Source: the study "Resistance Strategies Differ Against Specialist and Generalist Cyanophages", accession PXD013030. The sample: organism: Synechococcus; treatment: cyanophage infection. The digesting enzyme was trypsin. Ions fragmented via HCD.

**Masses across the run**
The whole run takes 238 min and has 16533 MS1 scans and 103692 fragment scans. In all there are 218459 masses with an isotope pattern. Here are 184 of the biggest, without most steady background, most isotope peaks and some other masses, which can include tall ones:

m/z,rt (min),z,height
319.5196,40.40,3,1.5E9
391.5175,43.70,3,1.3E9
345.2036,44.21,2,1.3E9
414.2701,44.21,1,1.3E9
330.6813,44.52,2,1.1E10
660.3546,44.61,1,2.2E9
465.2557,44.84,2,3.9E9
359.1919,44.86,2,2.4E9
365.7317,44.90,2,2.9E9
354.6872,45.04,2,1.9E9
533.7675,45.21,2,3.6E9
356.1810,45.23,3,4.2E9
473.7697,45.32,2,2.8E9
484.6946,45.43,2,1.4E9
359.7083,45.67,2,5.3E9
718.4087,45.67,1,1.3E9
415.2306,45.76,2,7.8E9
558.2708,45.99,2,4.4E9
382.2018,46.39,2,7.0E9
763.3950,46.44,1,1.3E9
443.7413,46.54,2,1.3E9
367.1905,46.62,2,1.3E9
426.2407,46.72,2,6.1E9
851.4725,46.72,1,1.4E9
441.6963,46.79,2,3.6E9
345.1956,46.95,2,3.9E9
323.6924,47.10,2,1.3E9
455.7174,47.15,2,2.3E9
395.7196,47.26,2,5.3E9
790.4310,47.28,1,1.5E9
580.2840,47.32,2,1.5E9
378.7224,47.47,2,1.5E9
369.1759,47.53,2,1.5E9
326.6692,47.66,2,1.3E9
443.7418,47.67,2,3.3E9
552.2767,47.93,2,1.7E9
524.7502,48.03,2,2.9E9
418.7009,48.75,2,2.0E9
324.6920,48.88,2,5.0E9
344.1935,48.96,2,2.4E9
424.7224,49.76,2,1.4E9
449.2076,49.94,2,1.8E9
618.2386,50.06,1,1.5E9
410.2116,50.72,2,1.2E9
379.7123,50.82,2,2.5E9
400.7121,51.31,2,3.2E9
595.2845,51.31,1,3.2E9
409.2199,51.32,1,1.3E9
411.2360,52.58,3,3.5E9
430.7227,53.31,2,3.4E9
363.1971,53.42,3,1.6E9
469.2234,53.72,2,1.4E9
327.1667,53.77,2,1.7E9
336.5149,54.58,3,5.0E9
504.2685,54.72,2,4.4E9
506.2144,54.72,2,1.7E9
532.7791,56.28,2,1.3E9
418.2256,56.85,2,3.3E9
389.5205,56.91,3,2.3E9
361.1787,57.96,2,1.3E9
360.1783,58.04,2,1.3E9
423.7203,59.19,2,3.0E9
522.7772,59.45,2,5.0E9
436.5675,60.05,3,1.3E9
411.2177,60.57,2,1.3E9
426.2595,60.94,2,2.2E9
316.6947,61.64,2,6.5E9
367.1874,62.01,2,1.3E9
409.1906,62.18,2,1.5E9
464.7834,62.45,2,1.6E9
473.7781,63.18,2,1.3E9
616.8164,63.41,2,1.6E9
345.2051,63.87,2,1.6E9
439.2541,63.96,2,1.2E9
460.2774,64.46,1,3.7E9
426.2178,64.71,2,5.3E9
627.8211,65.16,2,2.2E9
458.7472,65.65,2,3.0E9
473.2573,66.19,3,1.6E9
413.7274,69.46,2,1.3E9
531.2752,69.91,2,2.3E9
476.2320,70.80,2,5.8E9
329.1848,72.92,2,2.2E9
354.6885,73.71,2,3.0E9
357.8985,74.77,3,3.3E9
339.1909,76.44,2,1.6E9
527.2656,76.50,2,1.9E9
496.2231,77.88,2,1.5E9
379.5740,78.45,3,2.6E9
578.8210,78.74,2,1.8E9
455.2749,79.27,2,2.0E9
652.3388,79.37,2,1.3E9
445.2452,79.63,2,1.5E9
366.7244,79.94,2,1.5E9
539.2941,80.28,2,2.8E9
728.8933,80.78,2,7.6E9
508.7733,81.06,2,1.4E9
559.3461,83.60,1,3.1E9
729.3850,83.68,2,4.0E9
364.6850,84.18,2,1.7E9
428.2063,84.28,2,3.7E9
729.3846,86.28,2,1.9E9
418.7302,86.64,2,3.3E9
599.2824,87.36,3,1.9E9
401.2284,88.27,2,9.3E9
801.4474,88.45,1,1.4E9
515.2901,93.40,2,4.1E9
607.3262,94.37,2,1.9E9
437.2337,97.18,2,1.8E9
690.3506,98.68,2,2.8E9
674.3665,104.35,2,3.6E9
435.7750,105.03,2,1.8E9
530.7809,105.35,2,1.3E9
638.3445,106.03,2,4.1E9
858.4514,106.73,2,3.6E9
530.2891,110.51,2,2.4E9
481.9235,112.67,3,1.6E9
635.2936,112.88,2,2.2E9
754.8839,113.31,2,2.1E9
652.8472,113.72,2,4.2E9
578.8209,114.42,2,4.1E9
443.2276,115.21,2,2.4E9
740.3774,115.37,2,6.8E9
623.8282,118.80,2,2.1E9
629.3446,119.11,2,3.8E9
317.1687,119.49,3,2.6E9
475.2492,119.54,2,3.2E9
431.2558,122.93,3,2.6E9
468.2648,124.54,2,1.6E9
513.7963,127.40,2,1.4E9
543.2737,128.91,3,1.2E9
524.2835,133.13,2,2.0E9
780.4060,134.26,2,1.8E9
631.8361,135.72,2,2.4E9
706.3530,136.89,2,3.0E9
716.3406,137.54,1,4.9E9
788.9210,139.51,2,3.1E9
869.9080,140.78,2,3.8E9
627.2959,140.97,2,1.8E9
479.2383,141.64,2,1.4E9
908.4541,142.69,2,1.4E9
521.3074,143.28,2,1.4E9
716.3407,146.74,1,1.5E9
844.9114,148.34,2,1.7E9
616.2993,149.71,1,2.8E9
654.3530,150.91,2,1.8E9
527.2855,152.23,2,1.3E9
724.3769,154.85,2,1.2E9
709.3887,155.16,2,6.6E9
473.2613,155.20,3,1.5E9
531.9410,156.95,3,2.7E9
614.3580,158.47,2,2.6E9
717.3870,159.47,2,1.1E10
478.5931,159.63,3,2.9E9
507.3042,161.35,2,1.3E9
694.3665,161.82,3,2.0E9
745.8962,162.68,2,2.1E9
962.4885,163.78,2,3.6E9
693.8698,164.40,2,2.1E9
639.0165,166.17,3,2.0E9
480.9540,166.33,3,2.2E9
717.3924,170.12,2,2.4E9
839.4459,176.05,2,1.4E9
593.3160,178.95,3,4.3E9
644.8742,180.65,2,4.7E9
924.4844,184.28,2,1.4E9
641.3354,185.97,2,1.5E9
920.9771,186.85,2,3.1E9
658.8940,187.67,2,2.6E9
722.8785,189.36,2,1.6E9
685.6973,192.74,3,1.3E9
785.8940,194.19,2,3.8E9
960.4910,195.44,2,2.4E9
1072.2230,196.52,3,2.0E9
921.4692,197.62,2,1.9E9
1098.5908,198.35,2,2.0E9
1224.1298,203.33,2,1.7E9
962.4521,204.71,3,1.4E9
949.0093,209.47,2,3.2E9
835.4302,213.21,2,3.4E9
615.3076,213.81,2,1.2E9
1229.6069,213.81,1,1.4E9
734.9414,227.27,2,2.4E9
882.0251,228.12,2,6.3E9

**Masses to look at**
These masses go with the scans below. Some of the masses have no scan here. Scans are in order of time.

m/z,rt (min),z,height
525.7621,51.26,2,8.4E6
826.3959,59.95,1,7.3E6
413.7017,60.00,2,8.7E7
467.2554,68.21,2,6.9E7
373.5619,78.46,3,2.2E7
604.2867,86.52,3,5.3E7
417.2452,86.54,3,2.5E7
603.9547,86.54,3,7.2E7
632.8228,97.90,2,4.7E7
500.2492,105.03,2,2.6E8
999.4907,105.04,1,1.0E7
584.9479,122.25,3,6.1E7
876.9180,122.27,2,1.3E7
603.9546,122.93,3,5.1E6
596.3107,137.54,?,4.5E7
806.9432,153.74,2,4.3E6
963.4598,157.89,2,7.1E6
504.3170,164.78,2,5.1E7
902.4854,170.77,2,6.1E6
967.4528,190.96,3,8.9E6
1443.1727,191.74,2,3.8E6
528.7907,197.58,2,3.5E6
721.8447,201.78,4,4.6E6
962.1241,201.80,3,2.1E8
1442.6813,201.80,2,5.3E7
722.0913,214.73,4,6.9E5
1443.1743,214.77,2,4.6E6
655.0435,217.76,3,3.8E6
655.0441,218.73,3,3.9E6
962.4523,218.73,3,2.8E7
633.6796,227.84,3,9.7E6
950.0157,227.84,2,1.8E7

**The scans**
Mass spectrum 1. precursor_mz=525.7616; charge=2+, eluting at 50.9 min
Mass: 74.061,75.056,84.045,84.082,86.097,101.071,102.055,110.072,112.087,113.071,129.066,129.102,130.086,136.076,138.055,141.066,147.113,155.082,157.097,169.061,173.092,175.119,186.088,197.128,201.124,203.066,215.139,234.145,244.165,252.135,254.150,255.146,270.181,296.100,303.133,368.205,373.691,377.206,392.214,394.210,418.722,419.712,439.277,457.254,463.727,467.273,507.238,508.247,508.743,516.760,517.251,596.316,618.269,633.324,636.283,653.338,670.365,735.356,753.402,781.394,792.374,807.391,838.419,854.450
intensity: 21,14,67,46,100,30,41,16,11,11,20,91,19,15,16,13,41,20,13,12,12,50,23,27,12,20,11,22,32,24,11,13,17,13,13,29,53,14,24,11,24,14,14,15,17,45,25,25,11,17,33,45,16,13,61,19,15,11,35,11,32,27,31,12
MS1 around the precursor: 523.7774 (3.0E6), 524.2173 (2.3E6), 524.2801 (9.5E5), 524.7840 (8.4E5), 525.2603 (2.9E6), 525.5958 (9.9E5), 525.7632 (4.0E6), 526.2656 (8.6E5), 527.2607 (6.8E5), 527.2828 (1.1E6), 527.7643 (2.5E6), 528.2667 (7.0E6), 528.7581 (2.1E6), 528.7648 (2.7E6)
Peptide matches: unidentified

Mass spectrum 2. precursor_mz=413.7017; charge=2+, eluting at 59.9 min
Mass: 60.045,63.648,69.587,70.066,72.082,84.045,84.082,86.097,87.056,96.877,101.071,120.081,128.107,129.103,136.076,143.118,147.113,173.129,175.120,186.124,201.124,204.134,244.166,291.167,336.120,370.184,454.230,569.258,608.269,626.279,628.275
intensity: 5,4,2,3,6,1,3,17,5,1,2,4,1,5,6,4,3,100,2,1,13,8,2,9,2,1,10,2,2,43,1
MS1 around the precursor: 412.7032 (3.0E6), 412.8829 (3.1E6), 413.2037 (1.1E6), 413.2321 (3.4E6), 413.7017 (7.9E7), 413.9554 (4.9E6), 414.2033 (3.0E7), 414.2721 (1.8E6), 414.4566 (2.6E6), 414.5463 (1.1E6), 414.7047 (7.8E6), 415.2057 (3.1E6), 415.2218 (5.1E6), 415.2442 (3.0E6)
Peptide matches:
1. SLGDYSGK | 99%
Matched peaks: 173.13 -> a2, 626.28 -> y6, 86.10 -> L/I immonium, 201.12 -> b2, 454.23 -> y4, 291.17 -> y3, 204.13 -> y2, 136.08 -> Y immonium, 60.05 -> a1, 129.10 -> y1-H2O, 84.08 -> K-NH3 immonium, 147.11 -> y1, 569.26 -> y5, 336.12 -> internal-GDY, 608.27 -> y6-H2O, 186.12 -> y2-H2O, 370.18 -> y7^2+

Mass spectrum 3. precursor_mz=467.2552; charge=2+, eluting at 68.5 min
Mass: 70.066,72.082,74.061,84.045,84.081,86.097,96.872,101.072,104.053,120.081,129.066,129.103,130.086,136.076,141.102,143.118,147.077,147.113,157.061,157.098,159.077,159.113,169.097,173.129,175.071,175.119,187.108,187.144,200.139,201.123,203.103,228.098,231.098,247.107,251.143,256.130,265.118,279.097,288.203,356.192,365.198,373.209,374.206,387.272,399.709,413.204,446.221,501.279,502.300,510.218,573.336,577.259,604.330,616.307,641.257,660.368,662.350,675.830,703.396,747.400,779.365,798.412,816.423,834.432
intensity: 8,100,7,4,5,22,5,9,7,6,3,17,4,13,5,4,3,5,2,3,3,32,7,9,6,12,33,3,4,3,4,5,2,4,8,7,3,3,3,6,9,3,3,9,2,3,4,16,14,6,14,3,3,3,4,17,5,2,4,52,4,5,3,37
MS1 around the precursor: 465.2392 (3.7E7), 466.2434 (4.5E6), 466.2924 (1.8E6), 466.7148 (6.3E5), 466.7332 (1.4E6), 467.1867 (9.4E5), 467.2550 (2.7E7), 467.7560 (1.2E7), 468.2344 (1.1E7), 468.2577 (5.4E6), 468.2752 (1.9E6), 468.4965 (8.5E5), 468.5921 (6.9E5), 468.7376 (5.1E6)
Peptide matches:
1. VSSSADVLR | 99%
Matched peaks: 72.08 -> V immonium, 747.40 -> y7, 834.43 -> y8, 187.11 -> b2, 159.11 -> a2, 86.10 -> L/I immonium, 660.37 -> y6, 502.30 -> y4, 573.34 -> y5, 175.12 -> y1, 387.27 -> y3, 365.20 -> y7-H2O^2+, 169.10 -> b2-H2O, 256.13 -> b3-H2O, 175.07 -> internal-SS, 147.08 -> internal-SS-CO, 816.42 -> y8-H2O, 159.08 -> internal-SA, 288.20 -> y2, 374.21 -> y7^2+, 157.06 -> internal-SS-H2O

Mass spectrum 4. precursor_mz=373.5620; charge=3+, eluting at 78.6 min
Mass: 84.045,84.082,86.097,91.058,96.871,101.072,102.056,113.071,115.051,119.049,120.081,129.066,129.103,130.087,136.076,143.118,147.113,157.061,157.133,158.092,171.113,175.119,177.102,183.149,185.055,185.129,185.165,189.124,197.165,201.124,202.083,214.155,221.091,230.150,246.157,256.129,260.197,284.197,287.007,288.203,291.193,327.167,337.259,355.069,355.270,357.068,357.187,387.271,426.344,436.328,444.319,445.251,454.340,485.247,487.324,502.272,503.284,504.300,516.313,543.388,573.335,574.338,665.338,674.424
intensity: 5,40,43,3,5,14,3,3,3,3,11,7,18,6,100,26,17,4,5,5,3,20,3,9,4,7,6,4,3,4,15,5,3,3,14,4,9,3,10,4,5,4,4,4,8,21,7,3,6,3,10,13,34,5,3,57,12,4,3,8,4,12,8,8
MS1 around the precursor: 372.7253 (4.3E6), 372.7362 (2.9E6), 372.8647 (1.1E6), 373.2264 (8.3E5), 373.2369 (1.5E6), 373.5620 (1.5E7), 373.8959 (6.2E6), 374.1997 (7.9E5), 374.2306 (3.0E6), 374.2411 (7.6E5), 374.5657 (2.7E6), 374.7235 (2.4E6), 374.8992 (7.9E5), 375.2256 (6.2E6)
Peptide matches:
1. KLLVYGAQAR | 99%
Matched peaks: 136.08 -> Y immonium, 502.27 -> y5, 86.10 -> L/I immonium, 84.08 -> K-NH3 immonium, 454.34 -> b4, 175.12 -> y1, 246.16 -> y2, 101.07 -> Q immonium, 445.25 -> y4, 665.34 -> y6, 355.27 -> b3, 674.42 -> b6, 357.19 -> y3-NH3, 129.07 -> internal-GA, 426.34 -> a4, 158.09 -> y1-NH3, 485.25 -> y5-NH3, 84.05 -> Q-NH3 immonium, 337.26 -> b3-H2O, 221.09 -> internal-YG, 436.33 -> b4-H2O

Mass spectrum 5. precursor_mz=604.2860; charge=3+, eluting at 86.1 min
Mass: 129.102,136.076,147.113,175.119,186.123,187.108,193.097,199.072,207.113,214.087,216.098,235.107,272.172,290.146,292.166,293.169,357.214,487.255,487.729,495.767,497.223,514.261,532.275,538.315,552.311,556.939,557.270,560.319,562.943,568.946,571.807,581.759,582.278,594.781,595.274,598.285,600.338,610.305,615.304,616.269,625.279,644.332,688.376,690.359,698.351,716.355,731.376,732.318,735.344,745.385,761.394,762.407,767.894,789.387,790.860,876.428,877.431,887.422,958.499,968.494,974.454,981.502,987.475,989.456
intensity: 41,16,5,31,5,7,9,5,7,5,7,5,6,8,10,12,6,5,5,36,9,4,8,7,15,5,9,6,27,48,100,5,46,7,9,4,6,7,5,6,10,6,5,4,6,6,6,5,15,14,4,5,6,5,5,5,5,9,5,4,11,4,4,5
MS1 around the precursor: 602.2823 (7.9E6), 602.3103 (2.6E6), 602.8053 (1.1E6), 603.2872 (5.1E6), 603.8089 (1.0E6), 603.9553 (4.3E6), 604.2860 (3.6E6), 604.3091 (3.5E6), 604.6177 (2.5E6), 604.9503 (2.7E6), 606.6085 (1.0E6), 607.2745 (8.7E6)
Peptide matches: unidentified

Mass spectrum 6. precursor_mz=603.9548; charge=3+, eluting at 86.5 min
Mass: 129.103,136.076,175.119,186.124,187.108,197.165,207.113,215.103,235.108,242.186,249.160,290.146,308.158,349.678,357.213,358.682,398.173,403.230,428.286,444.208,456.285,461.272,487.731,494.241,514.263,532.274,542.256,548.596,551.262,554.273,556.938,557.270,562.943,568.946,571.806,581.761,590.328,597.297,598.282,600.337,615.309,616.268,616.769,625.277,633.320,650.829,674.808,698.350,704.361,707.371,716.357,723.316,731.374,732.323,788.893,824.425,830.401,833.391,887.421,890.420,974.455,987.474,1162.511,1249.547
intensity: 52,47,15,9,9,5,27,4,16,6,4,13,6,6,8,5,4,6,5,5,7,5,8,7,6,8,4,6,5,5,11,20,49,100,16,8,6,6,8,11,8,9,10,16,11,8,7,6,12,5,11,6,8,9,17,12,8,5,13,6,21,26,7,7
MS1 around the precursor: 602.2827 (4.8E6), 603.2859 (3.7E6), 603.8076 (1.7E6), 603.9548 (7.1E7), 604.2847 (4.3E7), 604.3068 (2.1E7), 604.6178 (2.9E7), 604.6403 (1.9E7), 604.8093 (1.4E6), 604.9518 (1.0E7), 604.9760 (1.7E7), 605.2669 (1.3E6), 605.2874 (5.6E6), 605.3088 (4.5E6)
Peptide matches: no confident match

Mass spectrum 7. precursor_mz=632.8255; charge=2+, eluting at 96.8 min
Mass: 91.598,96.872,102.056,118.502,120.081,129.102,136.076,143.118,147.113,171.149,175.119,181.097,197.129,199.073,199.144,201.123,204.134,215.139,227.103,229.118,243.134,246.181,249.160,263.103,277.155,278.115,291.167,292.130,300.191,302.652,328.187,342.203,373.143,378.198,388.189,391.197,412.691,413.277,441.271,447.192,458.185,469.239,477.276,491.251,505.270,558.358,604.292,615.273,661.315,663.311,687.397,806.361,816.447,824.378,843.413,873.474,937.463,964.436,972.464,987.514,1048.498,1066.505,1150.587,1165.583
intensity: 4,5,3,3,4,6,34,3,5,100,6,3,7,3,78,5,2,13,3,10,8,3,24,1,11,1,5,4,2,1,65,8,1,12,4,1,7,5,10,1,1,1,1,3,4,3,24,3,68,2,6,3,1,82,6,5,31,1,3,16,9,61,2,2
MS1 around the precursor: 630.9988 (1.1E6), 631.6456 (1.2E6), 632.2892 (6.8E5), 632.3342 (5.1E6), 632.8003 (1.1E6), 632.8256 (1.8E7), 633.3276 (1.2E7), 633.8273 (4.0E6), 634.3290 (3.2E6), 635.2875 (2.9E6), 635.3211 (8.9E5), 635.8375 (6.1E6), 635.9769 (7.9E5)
Peptide matches:
1. VVEIYGPESSGK | 99%
Matched peaks: 171.15 -> a2, 824.38 -> y8, 199.14 -> b2, 661.32 -> y7, 328.19 -> b3, 1066.51 -> y10, 136.08 -> Y immonium, 937.46 -> y9, 604.29 -> y6, 249.16 -> internal-IY-CO, 215.14 -> internal-EI-CO, 378.20 -> y4, 277.16 -> internal-IY, 441.27 -> b4, 229.12 -> internal-VE, 1048.50 -> y10-H2O, 342.20 -> internal-VEI, 243.13 -> internal-EI, 412.69 -> y8^2+, 129.10 -> y1-H2O, 413.28 -> a4, 201.12 -> internal-VE-CO, 147.11 -> y1, 291.17 -> y3, 102.06 -> E immonium, 806.36 -> y8-H2O, 227.10 -> internal-PE, 1165.58 -> y11, 300.19 -> a3, 204.13 -> y2, 469.24 -> y9^2+, 458.19 -> internal-PESSG, 302.65 -> y6^2+

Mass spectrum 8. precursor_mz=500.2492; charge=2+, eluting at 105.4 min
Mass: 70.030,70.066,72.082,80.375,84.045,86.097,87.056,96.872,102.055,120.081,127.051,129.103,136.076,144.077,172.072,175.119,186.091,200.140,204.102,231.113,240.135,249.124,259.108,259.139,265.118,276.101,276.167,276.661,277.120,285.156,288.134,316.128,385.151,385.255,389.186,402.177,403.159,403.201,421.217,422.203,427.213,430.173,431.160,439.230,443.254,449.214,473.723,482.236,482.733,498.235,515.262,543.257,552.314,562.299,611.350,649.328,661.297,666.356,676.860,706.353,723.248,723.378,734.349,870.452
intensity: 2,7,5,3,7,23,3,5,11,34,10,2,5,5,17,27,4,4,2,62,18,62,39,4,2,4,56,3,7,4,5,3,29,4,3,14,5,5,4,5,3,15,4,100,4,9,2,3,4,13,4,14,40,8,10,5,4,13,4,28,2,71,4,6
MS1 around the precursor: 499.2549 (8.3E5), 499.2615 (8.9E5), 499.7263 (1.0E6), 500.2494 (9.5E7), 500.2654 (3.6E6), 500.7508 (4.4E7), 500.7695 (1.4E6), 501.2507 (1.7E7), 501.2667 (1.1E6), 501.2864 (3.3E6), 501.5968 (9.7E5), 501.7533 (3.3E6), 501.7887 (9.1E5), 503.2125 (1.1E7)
Peptide matches:
1. EFGNIYTR | 99%
Matched peaks: 439.23 -> y3, 723.38 -> y6, 249.12 -> a2, 276.17 -> y2, 552.31 -> y4, 259.11 -> b2-H2O, 120.08 -> F immonium, 706.35 -> y6-NH3, 175.12 -> y1, 86.10 -> L/I immonium, 172.07 -> internal-GN, 430.17 -> b4-H2O, 543.26 -> b5-H2O, 666.36 -> y5, 102.06 -> a1, 277.12 -> b2, 84.05 -> E-H2O immonium, 870.45 -> y7, 136.08 -> Y immonium, 422.20 -> y3-NH3, 649.33 -> y5-NH3, 144.08 -> internal-GN-CO, 285.16 -> internal-GNI, 259.14 -> y2-NH3, 421.22 -> y3-H2O, 431.16 -> b4-NH3, 316.13 -> b3-H2O, 427.21 -> y7-NH3^2+, 276.66 -> y4^2+, 87.06 -> N immonium, 265.12 -> internal-YT

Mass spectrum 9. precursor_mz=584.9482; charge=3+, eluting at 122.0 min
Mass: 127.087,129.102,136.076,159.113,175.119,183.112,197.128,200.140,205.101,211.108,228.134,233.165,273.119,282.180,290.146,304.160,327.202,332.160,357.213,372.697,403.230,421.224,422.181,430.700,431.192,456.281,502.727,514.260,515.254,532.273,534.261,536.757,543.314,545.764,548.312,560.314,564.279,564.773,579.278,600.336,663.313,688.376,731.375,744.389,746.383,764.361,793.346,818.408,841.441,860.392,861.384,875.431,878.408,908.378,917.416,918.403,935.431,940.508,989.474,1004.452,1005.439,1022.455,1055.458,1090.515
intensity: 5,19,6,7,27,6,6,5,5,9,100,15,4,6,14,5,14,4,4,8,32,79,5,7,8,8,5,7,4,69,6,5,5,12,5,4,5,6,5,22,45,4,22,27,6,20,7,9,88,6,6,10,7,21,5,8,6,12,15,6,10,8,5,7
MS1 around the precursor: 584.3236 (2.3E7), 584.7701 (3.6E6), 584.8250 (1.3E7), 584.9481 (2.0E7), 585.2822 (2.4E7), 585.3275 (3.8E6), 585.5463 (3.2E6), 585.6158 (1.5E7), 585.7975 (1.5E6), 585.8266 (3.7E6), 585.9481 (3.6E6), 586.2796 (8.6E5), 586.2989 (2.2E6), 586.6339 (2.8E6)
Peptide matches:
1. KLDVSGMSGNTMEIDR | 99%
Matched peaks: 532.27 -> y4, 663.31 -> y5, 403.23 -> y3, 175.12 -> y1, 600.34 -> b6, 731.38 -> b7, 764.36 -> y6, 989.47 -> b10, 290.15 -> y2, 545.76 -> b11^2+, 1005.44 -> y9-NH3, 875.43 -> b9, 818.41 -> b8, 918.40 -> y8-NH3, 1022.46 -> y9, 456.28 -> b4, 431.19 -> y7-NH3^2+, 430.70 -> y7-H2O^2+, 878.41 -> y7, 1090.52 -> b11, 514.26 -> y4-H2O, 935.43 -> y8, 1004.45 -> y9-H2O, 860.39 -> y7-H2O, 861.38 -> y7-NH3, 917.42 -> y8-H2O, 502.73 -> y9-H2O^2+, 543.31 -> b5, 536.76 -> b11-H2O^2+, 273.12 -> y2-NH3, 332.16 -> y5^2+, 357.21 -> b3
Probably mixed in: INVPPLTEER, 2+, precursor 584.32. Ions: 228.13 -> b2, 304.16 -> y2, 327.20 -> b3, 744.39 -> y6, 841.44 -> y7, 940.51 -> y8

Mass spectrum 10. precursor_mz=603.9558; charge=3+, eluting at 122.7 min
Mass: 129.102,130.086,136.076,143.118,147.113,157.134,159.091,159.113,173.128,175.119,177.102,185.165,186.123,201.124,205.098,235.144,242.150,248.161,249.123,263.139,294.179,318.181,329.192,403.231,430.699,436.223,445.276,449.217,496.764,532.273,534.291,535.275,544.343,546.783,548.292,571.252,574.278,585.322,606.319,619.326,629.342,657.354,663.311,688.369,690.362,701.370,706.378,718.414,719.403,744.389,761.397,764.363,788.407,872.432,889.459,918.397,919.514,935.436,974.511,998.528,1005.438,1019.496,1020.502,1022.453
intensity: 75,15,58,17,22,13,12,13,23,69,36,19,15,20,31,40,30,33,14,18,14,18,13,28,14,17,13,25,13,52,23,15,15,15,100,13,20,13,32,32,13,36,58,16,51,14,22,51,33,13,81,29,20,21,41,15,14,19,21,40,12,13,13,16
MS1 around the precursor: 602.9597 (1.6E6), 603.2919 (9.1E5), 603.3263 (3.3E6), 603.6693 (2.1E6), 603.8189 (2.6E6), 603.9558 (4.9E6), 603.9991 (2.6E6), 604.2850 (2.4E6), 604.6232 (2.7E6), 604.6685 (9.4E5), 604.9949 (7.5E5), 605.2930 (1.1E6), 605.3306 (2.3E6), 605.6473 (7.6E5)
Peptide matches:
1. K(+57.02)LDVSGMSGNTMEIDR | 30%
2. (+57.02)-KLDVSGMSGNTMEIDR | 20%
3. KLD(+57.02)VSGMSGNTMEIDR | 20%
Matched peaks (first sequence): 175.12 -> y1, 663.31 -> y5, 532.27 -> y4, 657.35 -> b6, 764.36 -> y6, 403.23 -> y3, 788.41 -> b7, 574.28 -> b11^2+, 935.44 -> y8, 1022.45 -> y9, 918.40 -> y8-NH3, 430.70 -> y7-H2O^2+, 1005.44 -> y9-NH3

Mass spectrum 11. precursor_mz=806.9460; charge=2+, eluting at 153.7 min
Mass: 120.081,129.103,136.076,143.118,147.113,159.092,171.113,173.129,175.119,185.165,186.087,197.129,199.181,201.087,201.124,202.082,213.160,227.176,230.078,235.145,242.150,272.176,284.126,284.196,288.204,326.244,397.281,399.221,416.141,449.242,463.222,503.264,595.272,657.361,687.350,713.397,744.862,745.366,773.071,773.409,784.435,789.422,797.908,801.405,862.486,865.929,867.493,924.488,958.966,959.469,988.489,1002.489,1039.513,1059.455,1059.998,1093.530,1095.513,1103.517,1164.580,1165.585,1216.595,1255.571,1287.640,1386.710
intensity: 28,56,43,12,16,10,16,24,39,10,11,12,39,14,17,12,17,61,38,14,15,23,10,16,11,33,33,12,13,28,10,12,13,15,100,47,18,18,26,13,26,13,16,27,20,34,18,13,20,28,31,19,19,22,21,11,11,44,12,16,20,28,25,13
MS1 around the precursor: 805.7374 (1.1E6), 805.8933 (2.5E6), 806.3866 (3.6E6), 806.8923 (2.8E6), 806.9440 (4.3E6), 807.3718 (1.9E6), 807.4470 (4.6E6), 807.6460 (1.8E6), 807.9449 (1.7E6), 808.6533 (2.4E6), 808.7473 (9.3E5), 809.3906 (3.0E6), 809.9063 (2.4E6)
Peptide matches:
1. IIVALDGM(+15.99)APEQALR | 90%
Matched peaks: 227.18 -> b2, 713.40 -> y6, 1103.52 -> y10, 199.18 -> a2, 175.12 -> y1, 326.24 -> b3, 397.28 -> b4, 988.49 -> y9, 784.44 -> y7, 1287.64 -> y12, 1216.60 -> y11, 1039.51 -> y10-CH4SO, 284.20 -> internal-IVA, 1386.71 -> y13, 924.49 -> y9-CH4SO, 399.22 -> internal-VALD, 288.20 -> y2

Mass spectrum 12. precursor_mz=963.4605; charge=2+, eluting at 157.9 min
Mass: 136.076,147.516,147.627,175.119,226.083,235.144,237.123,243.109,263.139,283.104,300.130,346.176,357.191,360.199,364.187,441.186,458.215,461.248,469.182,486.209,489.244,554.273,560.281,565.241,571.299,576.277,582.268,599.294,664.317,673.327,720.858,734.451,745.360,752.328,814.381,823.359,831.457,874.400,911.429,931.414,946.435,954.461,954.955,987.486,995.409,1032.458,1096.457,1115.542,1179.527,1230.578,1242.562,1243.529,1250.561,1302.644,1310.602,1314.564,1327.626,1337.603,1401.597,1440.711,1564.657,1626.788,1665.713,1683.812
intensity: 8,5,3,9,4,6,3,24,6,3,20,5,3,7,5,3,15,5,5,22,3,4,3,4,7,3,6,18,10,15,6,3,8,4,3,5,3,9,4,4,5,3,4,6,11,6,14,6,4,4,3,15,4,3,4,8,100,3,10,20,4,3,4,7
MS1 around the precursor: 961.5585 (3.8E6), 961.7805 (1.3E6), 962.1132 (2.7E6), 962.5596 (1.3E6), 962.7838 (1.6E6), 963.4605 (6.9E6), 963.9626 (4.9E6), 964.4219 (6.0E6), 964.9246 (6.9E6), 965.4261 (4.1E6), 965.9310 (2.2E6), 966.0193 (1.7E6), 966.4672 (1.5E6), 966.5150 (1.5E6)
Peptide matches:
1. NQGWLPDQLEANAEGQR | 99%
Matched peaks: 1327.63 -> y12, 243.11 -> b2, 486.21 -> b4, 300.13 -> b3, 1440.71 -> y13, 599.29 -> b5, 458.22 -> a4, 664.32 -> y12^2+, 874.40 -> y8, 175.12 -> y1, 745.36 -> y7, 571.30 -> a5, 1683.81 -> y15, 360.20 -> y3, 582.27 -> b5-NH3, 987.49 -> y9, 1115.54 -> y10, 720.86 -> y13^2+, 469.18 -> b4-NH3, 226.08 -> b2-NH3, 1310.60 -> y12-NH3, 954.96 -> parent-NH3^2+, 1230.58 -> y11, 560.28 -> y5, 1626.79 -> y14, 357.19 -> internal-GWL, 283.10 -> b3-NH3, 954.46 -> parent-H2O^2+, 489.24 -> y4
Probably mixed in: YVTYSAFTGDASVM(+15.99)EDR, 2+, precursor 964.42. Ions: 263.14 -> b2, 364.19 -> b3, 752.33 -> y6, 823.36 -> y7, 995.41 -> y9, 1096.46 -> y10, 1243.53 -> y11, 1314.56 -> y12, 1401.60 -> y13, 1564.66 -> y14, 1665.71 -> y15

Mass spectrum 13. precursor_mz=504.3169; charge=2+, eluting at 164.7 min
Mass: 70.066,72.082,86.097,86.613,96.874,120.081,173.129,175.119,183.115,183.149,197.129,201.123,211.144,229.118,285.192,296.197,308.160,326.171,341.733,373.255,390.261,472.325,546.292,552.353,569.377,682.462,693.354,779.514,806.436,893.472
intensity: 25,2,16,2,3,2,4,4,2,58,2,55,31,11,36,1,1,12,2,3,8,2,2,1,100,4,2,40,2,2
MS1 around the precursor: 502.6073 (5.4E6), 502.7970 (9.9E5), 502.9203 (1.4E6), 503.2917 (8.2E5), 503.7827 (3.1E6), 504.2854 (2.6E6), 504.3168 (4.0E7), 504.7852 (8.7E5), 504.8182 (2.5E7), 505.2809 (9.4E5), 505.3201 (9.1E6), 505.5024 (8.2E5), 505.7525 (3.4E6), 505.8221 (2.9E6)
Peptide matches:
1. DLPIPVVVR | 99%
Matched peaks: 569.38 -> y5, 183.15 -> internal-LP-CO, 201.12 -> a2, 779.51 -> y7, 285.19 -> y5^2+, 211.14 -> internal-LP, 70.07 -> P immonium, 86.10 -> L/I immonium, 326.17 -> b3, 229.12 -> b2, 390.26 -> y7^2+, 682.46 -> y6, 175.12 -> y1, 373.26 -> y3, 72.08 -> V immonium, 341.73 -> y6^2+, 197.13 -> internal-PV, 472.33 -> y4, 552.35 -> y5-NH3, 296.20 -> internal-PVV, 308.16 -> b3-H2O
Probably mixed in: LSLFEIER, 2+, precursor 503.78. Ions: 546.29 -> y4, 693.35 -> y5, 806.44 -> y6, 893.47 -> y7

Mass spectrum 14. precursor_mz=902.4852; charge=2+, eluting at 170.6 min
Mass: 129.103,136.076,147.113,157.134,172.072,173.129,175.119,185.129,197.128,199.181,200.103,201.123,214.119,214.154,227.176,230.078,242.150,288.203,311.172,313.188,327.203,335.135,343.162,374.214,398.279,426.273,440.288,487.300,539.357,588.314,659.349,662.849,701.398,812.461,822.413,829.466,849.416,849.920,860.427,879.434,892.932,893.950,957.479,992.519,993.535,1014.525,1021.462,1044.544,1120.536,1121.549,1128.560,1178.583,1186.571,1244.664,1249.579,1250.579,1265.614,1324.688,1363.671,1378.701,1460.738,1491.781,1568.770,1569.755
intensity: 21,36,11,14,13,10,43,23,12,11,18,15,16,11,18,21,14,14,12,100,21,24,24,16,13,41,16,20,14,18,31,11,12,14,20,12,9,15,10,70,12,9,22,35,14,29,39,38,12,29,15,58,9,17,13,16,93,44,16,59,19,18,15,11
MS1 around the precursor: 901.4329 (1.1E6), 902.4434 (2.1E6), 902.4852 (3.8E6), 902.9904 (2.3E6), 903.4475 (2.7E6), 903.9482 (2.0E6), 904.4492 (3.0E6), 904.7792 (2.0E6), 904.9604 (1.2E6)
Peptide matches:
1. IAQILSGELGYGDIAQR | 99%
Matched peaks: 313.19 -> b3, 1265.61 -> y12, 879.43 -> y8, 1378.70 -> y13, 1178.58 -> y11, 175.12 -> y1, 426.27 -> b4, 136.08 -> Y immonium, 992.52 -> y9, 659.35 -> y6, 185.13 -> b2, 487.30 -> y4, 822.41 -> y7, 1491.78 -> y14, 200.10 -> internal-AQ, 227.18 -> internal-IL, 374.21 -> y3, 201.12 -> internal-LS, 157.13 -> a2, 812.46 -> b8, 242.15 -> internal-QI, 539.36 -> b5, 398.28 -> a4, 199.18 -> internal-IL-CO, 214.15 -> internal-QI-CO, 173.13 -> internal-LS-CO

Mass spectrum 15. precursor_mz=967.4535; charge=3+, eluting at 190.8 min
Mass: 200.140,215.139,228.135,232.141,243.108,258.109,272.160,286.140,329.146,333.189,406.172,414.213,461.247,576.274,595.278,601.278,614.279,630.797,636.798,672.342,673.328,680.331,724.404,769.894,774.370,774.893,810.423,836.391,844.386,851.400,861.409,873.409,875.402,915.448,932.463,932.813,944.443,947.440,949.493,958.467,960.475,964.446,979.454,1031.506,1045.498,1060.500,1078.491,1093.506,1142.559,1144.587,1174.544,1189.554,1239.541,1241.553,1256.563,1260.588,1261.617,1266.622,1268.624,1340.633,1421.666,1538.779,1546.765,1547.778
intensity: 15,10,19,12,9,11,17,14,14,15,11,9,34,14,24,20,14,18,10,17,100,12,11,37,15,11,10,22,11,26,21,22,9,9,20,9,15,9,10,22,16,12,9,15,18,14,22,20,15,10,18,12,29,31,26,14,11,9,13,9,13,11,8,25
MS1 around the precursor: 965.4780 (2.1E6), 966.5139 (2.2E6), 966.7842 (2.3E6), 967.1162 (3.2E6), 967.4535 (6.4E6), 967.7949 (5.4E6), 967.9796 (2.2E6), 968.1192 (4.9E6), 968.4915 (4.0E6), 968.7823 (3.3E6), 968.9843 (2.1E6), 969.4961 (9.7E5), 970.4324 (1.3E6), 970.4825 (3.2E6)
Peptide matches: no reliable match

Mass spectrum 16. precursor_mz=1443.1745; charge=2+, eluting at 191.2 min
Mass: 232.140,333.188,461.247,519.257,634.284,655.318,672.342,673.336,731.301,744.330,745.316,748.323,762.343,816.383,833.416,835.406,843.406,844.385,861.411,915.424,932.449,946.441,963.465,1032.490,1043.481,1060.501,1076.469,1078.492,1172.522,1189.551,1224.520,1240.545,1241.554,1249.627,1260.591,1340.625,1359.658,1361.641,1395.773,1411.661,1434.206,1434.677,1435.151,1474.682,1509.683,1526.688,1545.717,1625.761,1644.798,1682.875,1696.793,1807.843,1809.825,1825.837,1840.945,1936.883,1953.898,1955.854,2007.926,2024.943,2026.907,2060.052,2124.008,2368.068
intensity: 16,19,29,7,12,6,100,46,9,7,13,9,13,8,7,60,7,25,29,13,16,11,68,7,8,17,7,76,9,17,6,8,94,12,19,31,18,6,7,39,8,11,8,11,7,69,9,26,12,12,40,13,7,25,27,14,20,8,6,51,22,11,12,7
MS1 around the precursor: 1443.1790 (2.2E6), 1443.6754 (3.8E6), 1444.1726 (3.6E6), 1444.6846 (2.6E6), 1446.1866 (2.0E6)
Peptide matches:
1. LAGNYDQVAQEAVDAVYN(+0.98)QYPNGATGR | 99%
Matched peaks: 672.34 -> y7, 1241.55 -> y11, 1078.49 -> y10, 1526.69 -> y14, 963.47 -> y9, 835.41 -> y8, 2024.94 -> y19, 1696.79 -> y16, 1411.66 -> y13, 1340.63 -> y12, 461.25 -> y5, 861.41 -> b8, 1625.76 -> y15, 1825.84 -> y17, 844.39 -> b8-NH3, 1953.90 -> y18, 1260.59 -> b12, 333.19 -> y3, 1359.66 -> b13, 1060.50 -> b10, 1189.55 -> b11, 932.45 -> b9, 232.14 -> y2, 1936.88 -> y18-NH3, 762.34 -> b7, 745.32 -> b7-NH3, 1807.84 -> b17, 915.42 -> b9-NH3, 1644.80 -> b16, 2124.01 -> y20, 634.28 -> b6, 1474.68 -> b14, 946.44 -> y9-NH3, 1172.52 -> b11-NH3, 1545.72 -> b15, 1043.48 -> b10-NH3, 833.42 -> a8, 744.33 -> b7-H2O, 843.41 -> b8-H2O, 519.26 -> b5, 1224.52 -> y11-NH3, 655.32 -> y7-NH3

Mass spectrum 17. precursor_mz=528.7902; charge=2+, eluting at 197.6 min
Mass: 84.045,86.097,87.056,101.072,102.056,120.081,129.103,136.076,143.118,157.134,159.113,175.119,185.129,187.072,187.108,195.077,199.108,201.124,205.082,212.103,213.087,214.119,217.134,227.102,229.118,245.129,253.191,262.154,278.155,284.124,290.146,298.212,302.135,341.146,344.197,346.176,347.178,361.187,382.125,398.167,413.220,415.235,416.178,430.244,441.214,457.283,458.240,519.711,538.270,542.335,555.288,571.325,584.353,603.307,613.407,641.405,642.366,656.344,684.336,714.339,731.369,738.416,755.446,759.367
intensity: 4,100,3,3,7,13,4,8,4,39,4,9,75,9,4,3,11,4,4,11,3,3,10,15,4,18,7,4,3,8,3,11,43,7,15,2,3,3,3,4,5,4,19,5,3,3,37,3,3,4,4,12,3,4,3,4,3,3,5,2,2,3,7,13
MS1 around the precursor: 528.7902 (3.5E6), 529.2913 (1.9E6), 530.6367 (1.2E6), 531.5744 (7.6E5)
Peptide matches:
1. ALLPFVNPEG | 99%
Matched peaks: 86.10 -> L/I immonium, 185.13 -> b2, 302.14 -> y3, 157.13 -> a2, 458.24 -> internal-PFVN, 416.18 -> y4, 245.13 -> internal-PF, 227.10 -> internal-PE, 344.20 -> internal-PFV, 759.37 -> y7, 120.08 -> F immonium, 298.21 -> b3, 199.11 -> internal-PE-CO, 212.10 -> internal-NP, 217.13 -> internal-PF-CO, 187.07 -> y2-H2O, 284.12 -> y3-H2O, 102.06 -> E immonium, 755.45 -> b7, 341.15 -> internal-NPE, 684.34 -> internal-PFVNPE, 84.05 -> E-H2O immonium, 641.41 -> b6, 542.34 -> b5, 205.08 -> y2, 398.17 -> y4-H2O, 738.42 -> b7-NH3, 87.06 -> N immonium, 613.41 -> a6, 214.12 -> internal-VN, 457.28 -> internal-LPFV, 361.19 -> internal-FVN

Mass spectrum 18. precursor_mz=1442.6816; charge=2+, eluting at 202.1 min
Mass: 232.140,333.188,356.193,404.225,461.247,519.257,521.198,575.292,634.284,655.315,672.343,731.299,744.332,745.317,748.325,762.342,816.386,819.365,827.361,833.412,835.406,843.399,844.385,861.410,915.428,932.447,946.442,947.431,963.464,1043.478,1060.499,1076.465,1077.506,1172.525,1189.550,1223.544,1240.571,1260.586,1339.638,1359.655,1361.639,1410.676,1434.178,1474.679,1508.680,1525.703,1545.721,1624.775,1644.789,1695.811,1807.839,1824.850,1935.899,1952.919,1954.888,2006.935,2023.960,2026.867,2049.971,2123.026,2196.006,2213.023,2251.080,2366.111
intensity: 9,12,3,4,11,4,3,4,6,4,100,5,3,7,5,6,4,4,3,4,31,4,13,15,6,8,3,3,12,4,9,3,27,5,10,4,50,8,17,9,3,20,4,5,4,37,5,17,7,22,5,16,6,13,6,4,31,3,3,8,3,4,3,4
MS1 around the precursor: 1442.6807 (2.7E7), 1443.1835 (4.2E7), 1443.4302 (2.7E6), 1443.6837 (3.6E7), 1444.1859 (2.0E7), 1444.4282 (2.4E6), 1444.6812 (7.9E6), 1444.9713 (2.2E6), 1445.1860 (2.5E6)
Against scan 16, this peptide measures about 0.99 Da lighter. Shared peaks include scan 16's b16, b17, y2, y3, y5, y7, y8 and y9. Moved by the same mass: scan 16's y10 to 1077.51, y11 to 1240.57, y12 to 1339.64, y13 to 1410.68, y14 to 1525.70.
Peptide matches:
1. LAGNYDQVAQEAVDAVYNQYPNGATGR | 99%
Matched peaks: 672.34 -> y7, 1240.57 -> y11, 1525.70 -> y14, 835.41 -> y8, 2023.96 -> y19, 1077.51 -> y10, 1695.81 -> y16, 1410.68 -> y13, 1624.78 -> y15, 1339.64 -> y12, 1824.85 -> y17, 861.41 -> b8, 1952.92 -> y18, 844.39 -> b8-NH3, 333.19 -> y3, 963.46 -> y9, 461.25 -> y5, 1189.55 -> b11, 1060.50 -> b10, 232.14 -> y2, 1359.66 -> b13, 932.45 -> b9, 2123.03 -> y20, 1260.59 -> b12, 745.32 -> b7-NH3, 1644.79 -> b16, 762.34 -> b7, 634.28 -> b6, 1935.90 -> y18-NH3, 915.43 -> b9-NH3, 1807.84 -> b17, 1172.53 -> b11-NH3, 1474.68 -> b14, 1545.72 -> b15, 655.32 -> y7-NH3, 1043.48 -> b10-NH3, 404.23 -> y4, 1223.54 -> y11-NH3, 843.40 -> b8-H2O, 519.26 -> b5, 575.29 -> y6, 833.41 -> a8, 2213.02 -> b20, 1434.18 -> parent-NH3^2+, 2006.94 -> y19-NH3, 2366.11 -> y22, 1508.68 -> y14-NH3, 2196.01 -> b20-NH3, 946.44 -> y9-NH3, 521.20 -> internal-NYDQ, 744.33 -> b7-H2O, 356.19 -> b4, 2251.08 -> y21

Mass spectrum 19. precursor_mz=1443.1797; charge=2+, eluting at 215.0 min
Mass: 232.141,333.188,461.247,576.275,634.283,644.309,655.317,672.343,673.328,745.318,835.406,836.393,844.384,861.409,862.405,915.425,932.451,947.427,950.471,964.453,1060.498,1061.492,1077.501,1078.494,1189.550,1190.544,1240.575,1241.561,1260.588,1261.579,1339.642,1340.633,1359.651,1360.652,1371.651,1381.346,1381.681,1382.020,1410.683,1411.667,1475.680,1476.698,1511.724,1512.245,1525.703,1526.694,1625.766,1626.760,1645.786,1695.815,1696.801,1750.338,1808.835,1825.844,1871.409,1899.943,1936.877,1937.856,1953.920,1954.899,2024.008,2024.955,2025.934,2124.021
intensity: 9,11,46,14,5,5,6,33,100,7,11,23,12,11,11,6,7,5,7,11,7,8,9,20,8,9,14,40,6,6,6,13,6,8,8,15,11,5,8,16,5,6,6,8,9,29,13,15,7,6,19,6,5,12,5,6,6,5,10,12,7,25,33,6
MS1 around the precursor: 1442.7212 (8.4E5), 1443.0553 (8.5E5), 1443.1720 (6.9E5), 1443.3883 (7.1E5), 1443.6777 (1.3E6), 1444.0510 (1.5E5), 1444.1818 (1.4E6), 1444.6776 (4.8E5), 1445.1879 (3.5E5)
The same precursor as scan 16, but 24 min later. A modification may sit on another residue here, which would move the fragments between the two sites. Shared peaks include scan 16's y13, y14, y15, y16, y17, y18, y19 and y20.
Peptide matches:
1. LAGNYDQVAQEAVDAVYNQYPN(+0.98)GATGR | 99%
Matched peaks: 673.33 -> y7, 461.25 -> y5, 1241.56 -> y11, 1526.69 -> y14, 2024.96 -> y19, 836.39 -> y8, 1078.49 -> y10, 1696.80 -> y16, 1411.67 -> y13, 1626.76 -> b16-H2O, 576.28 -> y6, 1340.63 -> y12, 1625.77 -> y15, 1825.84 -> y17, 844.38 -> b8-NH3, 964.45 -> y9, 333.19 -> y3, 861.41 -> b8, 1953.92 -> y18, 232.14 -> y2, 1190.54 -> b11 isotope, 1189.55 -> b11, 1360.65 -> b13 isotope, 1061.49 -> b10 isotope, 1060.50 -> b10, 745.32 -> b7-NH3, 932.45 -> b9, 1260.59 -> b12, 1359.65 -> b13, 1936.88 -> y18-NH3, 655.32 -> y7-H2O, 2124.02 -> y20, 915.43 -> b9-NH3, 947.43 -> y9-NH3, 634.28 -> b6, 1808.84 -> y17-NH3

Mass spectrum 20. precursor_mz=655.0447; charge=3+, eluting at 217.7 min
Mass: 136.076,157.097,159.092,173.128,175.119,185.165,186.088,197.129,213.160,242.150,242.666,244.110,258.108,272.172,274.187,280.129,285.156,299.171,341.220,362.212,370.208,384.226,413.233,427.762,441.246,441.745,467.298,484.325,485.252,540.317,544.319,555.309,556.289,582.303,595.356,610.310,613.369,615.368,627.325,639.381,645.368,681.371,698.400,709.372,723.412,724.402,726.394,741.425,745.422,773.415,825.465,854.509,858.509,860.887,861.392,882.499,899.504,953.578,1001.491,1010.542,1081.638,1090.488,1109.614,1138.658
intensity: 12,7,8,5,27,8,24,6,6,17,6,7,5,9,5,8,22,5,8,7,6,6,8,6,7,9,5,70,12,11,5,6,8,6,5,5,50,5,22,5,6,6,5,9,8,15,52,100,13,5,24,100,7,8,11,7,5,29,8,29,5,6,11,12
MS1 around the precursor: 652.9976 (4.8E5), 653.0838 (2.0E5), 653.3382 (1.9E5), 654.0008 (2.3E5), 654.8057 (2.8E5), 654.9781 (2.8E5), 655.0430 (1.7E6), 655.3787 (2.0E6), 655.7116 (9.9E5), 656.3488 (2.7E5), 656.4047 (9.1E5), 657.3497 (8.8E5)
Peptide matches:
1. WGLQAAVVGQVLQEPLVR | 99%
Matched peaks: 741.43 -> y6, 854.51 -> y7, 484.33 -> y4, 726.39 -> b7, 613.37 -> y5, 1010.54 -> b10, 953.58 -> y8, 175.12 -> y1, 825.47 -> b8, 186.09 -> internal-GQ, 627.33 -> b6, 285.16 -> internal-VGQ, 242.15 -> internal-LQ, 724.40 -> y6-NH3, 485.25 -> b4, 1138.66 -> y10, 1109.61 -> b11, 709.37 -> b7-NH3, 185.17 -> internal-VL-CO, 556.29 -> b5, 341.22 -> internal-QVL, 723.41 -> y6-H2O, 159.09 -> W immonium, 244.11 -> b2, 157.10 -> internal-VG, 362.21 -> y6-H2O^2+, 242.67 -> y4^2+, 427.76 -> y7^2+, 384.23 -> internal-LQAA, 213.16 -> internal-VL, 370.21 -> internal-GLQA, 258.11 -> internal-QE, 698.40 -> a7, 299.17 -> internal-GLQ, 467.30 -> y4-NH3, 274.19 -> y2, 1081.64 -> y9, 595.36 -> y5-H2O

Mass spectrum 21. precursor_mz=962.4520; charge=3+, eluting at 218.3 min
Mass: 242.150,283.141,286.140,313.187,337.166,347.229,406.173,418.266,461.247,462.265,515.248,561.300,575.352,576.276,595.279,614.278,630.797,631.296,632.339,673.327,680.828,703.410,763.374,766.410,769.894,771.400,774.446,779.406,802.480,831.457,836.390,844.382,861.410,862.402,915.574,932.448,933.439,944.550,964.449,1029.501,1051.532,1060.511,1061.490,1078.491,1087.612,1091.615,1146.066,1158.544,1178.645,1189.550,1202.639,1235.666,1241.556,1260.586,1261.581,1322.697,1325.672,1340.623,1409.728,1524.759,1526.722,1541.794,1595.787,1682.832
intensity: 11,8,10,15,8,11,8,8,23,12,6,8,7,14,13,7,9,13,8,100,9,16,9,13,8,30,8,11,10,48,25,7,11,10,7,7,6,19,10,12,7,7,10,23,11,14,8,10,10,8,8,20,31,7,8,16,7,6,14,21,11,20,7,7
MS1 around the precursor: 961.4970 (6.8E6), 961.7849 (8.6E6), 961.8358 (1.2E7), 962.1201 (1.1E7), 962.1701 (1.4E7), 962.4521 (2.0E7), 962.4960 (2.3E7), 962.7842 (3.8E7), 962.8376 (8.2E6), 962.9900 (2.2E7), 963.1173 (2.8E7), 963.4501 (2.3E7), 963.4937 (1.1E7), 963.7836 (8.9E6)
The same neutral mass as scan 16, at another charge, but 27 min later. A modification may sit on another residue here, which would move the fragments between the two sites. Shared peaks include scan 16's b9, b10, b11, b12, y5, y10, y11 and y12.
Peptide matches:
1. LAGNYDQVAQEAVDAVYNQYPN(+0.98)GATGR | 99%
Matched peaks: 673.33 -> y7, 1241.56 -> y11, 836.39 -> y8, 461.25 -> y5, 1078.49 -> y10, 576.28 -> y6, 242.15 -> b3, 861.41 -> b8, 286.14 -> internal-AVD, 964.45 -> y9, 1261.58 -> b12 isotope, 1189.55 -> b11, 406.17 -> internal-YNQ, 337.17 -> y7^2+, 932.45 -> b9, 844.38 -> b8-NH3, 1260.59 -> b12, 1060.51 -> b10, 1340.62 -> y12

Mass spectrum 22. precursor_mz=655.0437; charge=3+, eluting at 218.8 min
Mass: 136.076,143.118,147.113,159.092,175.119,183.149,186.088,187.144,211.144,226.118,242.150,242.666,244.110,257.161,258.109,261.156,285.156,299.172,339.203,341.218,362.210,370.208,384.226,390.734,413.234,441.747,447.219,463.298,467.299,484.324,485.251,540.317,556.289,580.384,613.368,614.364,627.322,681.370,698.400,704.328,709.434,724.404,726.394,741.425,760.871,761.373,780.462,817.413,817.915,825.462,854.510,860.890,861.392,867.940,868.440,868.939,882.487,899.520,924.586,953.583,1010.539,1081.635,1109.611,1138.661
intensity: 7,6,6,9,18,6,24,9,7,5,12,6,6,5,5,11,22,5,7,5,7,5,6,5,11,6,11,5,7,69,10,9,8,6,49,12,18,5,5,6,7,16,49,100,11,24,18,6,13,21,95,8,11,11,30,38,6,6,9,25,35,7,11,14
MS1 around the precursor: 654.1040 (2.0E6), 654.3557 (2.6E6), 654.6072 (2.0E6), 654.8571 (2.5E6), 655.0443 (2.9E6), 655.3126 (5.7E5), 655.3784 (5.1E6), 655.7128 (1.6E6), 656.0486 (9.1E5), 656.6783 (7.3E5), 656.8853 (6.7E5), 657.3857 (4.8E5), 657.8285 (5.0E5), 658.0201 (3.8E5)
The same precursor as scan 20. Recurring here: scan 20's y4, y4^2+, y5, y6, y7, y8, y9 and y10.
Peptide matches:
1. WGLQAAVVGQVLQEPLVR | 99%
Matched peaks: 741.43 -> y6, 854.51 -> y7, 484.32 -> y4, 726.39 -> b7, 613.37 -> y5, 1010.54 -> b10, 953.58 -> y8, 186.09 -> internal-GQ, 285.16 -> internal-VGQ, 825.46 -> b8, 175.12 -> y1, 627.32 -> b6, 724.40 -> y6-NH3, 1138.66 -> y10, 242.15 -> internal-LQ, 1109.61 -> b11, 485.25 -> b4, 159.09 -> W immonium, 556.29 -> b5, 211.14 -> internal-PL, 362.21 -> y6-H2O^2+, 467.30 -> y4-NH3, 1081.64 -> y9, 183.15 -> internal-PL-CO, 242.67 -> y4^2+, 882.49 -> b9, 384.23 -> internal-LQAA, 244.11 -> b2, 698.40 -> a7, 257.16 -> y2-NH3, 299.17 -> internal-GLQ, 258.11 -> internal-QE, 370.21 -> internal-GLQA, 341.22 -> internal-QVL

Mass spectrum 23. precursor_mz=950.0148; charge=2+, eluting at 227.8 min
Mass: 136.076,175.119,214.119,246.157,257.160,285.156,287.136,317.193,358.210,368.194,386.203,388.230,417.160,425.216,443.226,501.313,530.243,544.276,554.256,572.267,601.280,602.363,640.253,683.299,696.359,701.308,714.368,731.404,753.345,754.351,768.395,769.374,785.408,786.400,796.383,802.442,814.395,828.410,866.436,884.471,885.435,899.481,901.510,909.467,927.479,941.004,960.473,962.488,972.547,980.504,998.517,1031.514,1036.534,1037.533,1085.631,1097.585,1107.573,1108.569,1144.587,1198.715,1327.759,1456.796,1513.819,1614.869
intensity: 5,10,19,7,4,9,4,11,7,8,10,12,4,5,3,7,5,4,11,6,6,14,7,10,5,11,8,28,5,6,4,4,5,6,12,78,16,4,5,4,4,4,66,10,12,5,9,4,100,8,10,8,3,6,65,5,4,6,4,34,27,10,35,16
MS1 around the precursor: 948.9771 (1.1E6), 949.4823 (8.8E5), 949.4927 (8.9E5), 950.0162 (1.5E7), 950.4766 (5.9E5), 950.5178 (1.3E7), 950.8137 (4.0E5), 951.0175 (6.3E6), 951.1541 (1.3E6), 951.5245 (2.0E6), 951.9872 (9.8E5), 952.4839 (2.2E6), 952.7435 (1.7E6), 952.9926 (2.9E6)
Peptide matches:
1. GGVATGEELLAVAETLAAAR | 99%
Matched peaks: 972.55 -> y10, 802.44 -> y8, 901.51 -> y9, 1085.63 -> y11, 1513.82 -> y15, 1198.72 -> y12, 731.40 -> y7, 1327.76 -> y13, 214.12 -> b3, 814.40 -> b9, 1614.87 -> y16, 602.36 -> y6, 388.23 -> y4, 796.38 -> b9-H2O, 927.48 -> b10, 317.19 -> y3, 554.26 -> b7-H2O, 701.31 -> b8, 175.12 -> y1, 1456.80 -> y14, 683.30 -> b8-H2O, 386.20 -> b5, 998.52 -> b11, 909.47 -> b10-H2O, 285.16 -> b4, 980.50 -> b11-H2O, 368.19 -> b5-H2O, 358.21 -> a5, 246.16 -> y2, 501.31 -> y5, 786.40 -> a9, 572.27 -> b7, 1097.59 -> b12, 425.22 -> b6-H2O, 941.00 -> parent-H2O^2+, 785.41 -> y8-NH3, 899.48 -> a10, 257.16 -> a4, 544.28 -> a7, 417.16 -> internal-TGEE, 443.23 -> b6

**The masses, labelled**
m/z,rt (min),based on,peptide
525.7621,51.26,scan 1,unknown
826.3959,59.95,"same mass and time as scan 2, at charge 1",SLGDYSGK
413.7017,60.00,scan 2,SLGDYSGK
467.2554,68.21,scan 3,VSSSADVLR
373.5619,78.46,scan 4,KLLVYGAQAR
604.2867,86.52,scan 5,unknown
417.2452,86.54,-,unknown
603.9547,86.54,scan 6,unknown
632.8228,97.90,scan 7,VVEIYGPESSGK
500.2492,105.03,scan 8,EFGNIYTR
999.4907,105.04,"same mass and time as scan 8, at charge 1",EFGNIYTR
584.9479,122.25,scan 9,KLDVSGMSGNTMEIDR
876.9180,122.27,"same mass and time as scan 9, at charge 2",KLDVSGMSGNTMEIDR
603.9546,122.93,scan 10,K(+57.02)LDVSGMSGNTMEIDR (only a guess)
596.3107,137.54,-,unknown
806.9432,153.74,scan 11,IIVALDGM(+15.99)APEQALR
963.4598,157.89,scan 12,NQGWLPDQLEANAEGQR
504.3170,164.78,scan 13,DLPIPVVVR
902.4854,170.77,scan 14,IAQILSGELGYGDIAQR
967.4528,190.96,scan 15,unknown
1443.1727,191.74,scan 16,LAGNYDQVAQEAVDAVYN(+0.98)QYPNGATGR
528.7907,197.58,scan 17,ALLPFVNPEG
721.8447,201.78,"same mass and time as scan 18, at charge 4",LAGNYDQVAQEAVDAVYNQYPNGATGR
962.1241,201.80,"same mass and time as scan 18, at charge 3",LAGNYDQVAQEAVDAVYNQYPNGATGR
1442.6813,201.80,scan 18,LAGNYDQVAQEAVDAVYNQYPNGATGR
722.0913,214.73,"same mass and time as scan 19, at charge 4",LAGNYDQVAQEAVDAVYNQYPN(+0.98)GATGR
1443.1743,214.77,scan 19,LAGNYDQVAQEAVDAVYNQYPN(+0.98)GATGR
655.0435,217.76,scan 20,WGLQAAVVGQVLQEPLVR
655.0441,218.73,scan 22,WGLQAAVVGQVLQEPLVR
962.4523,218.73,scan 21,LAGNYDQVAQEAVDAVYNQYPN(+0.98)GATGR
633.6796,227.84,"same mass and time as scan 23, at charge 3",GGVATGEELLAVAETLAAAR
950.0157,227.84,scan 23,GGVATGEELLAVAETLAAAR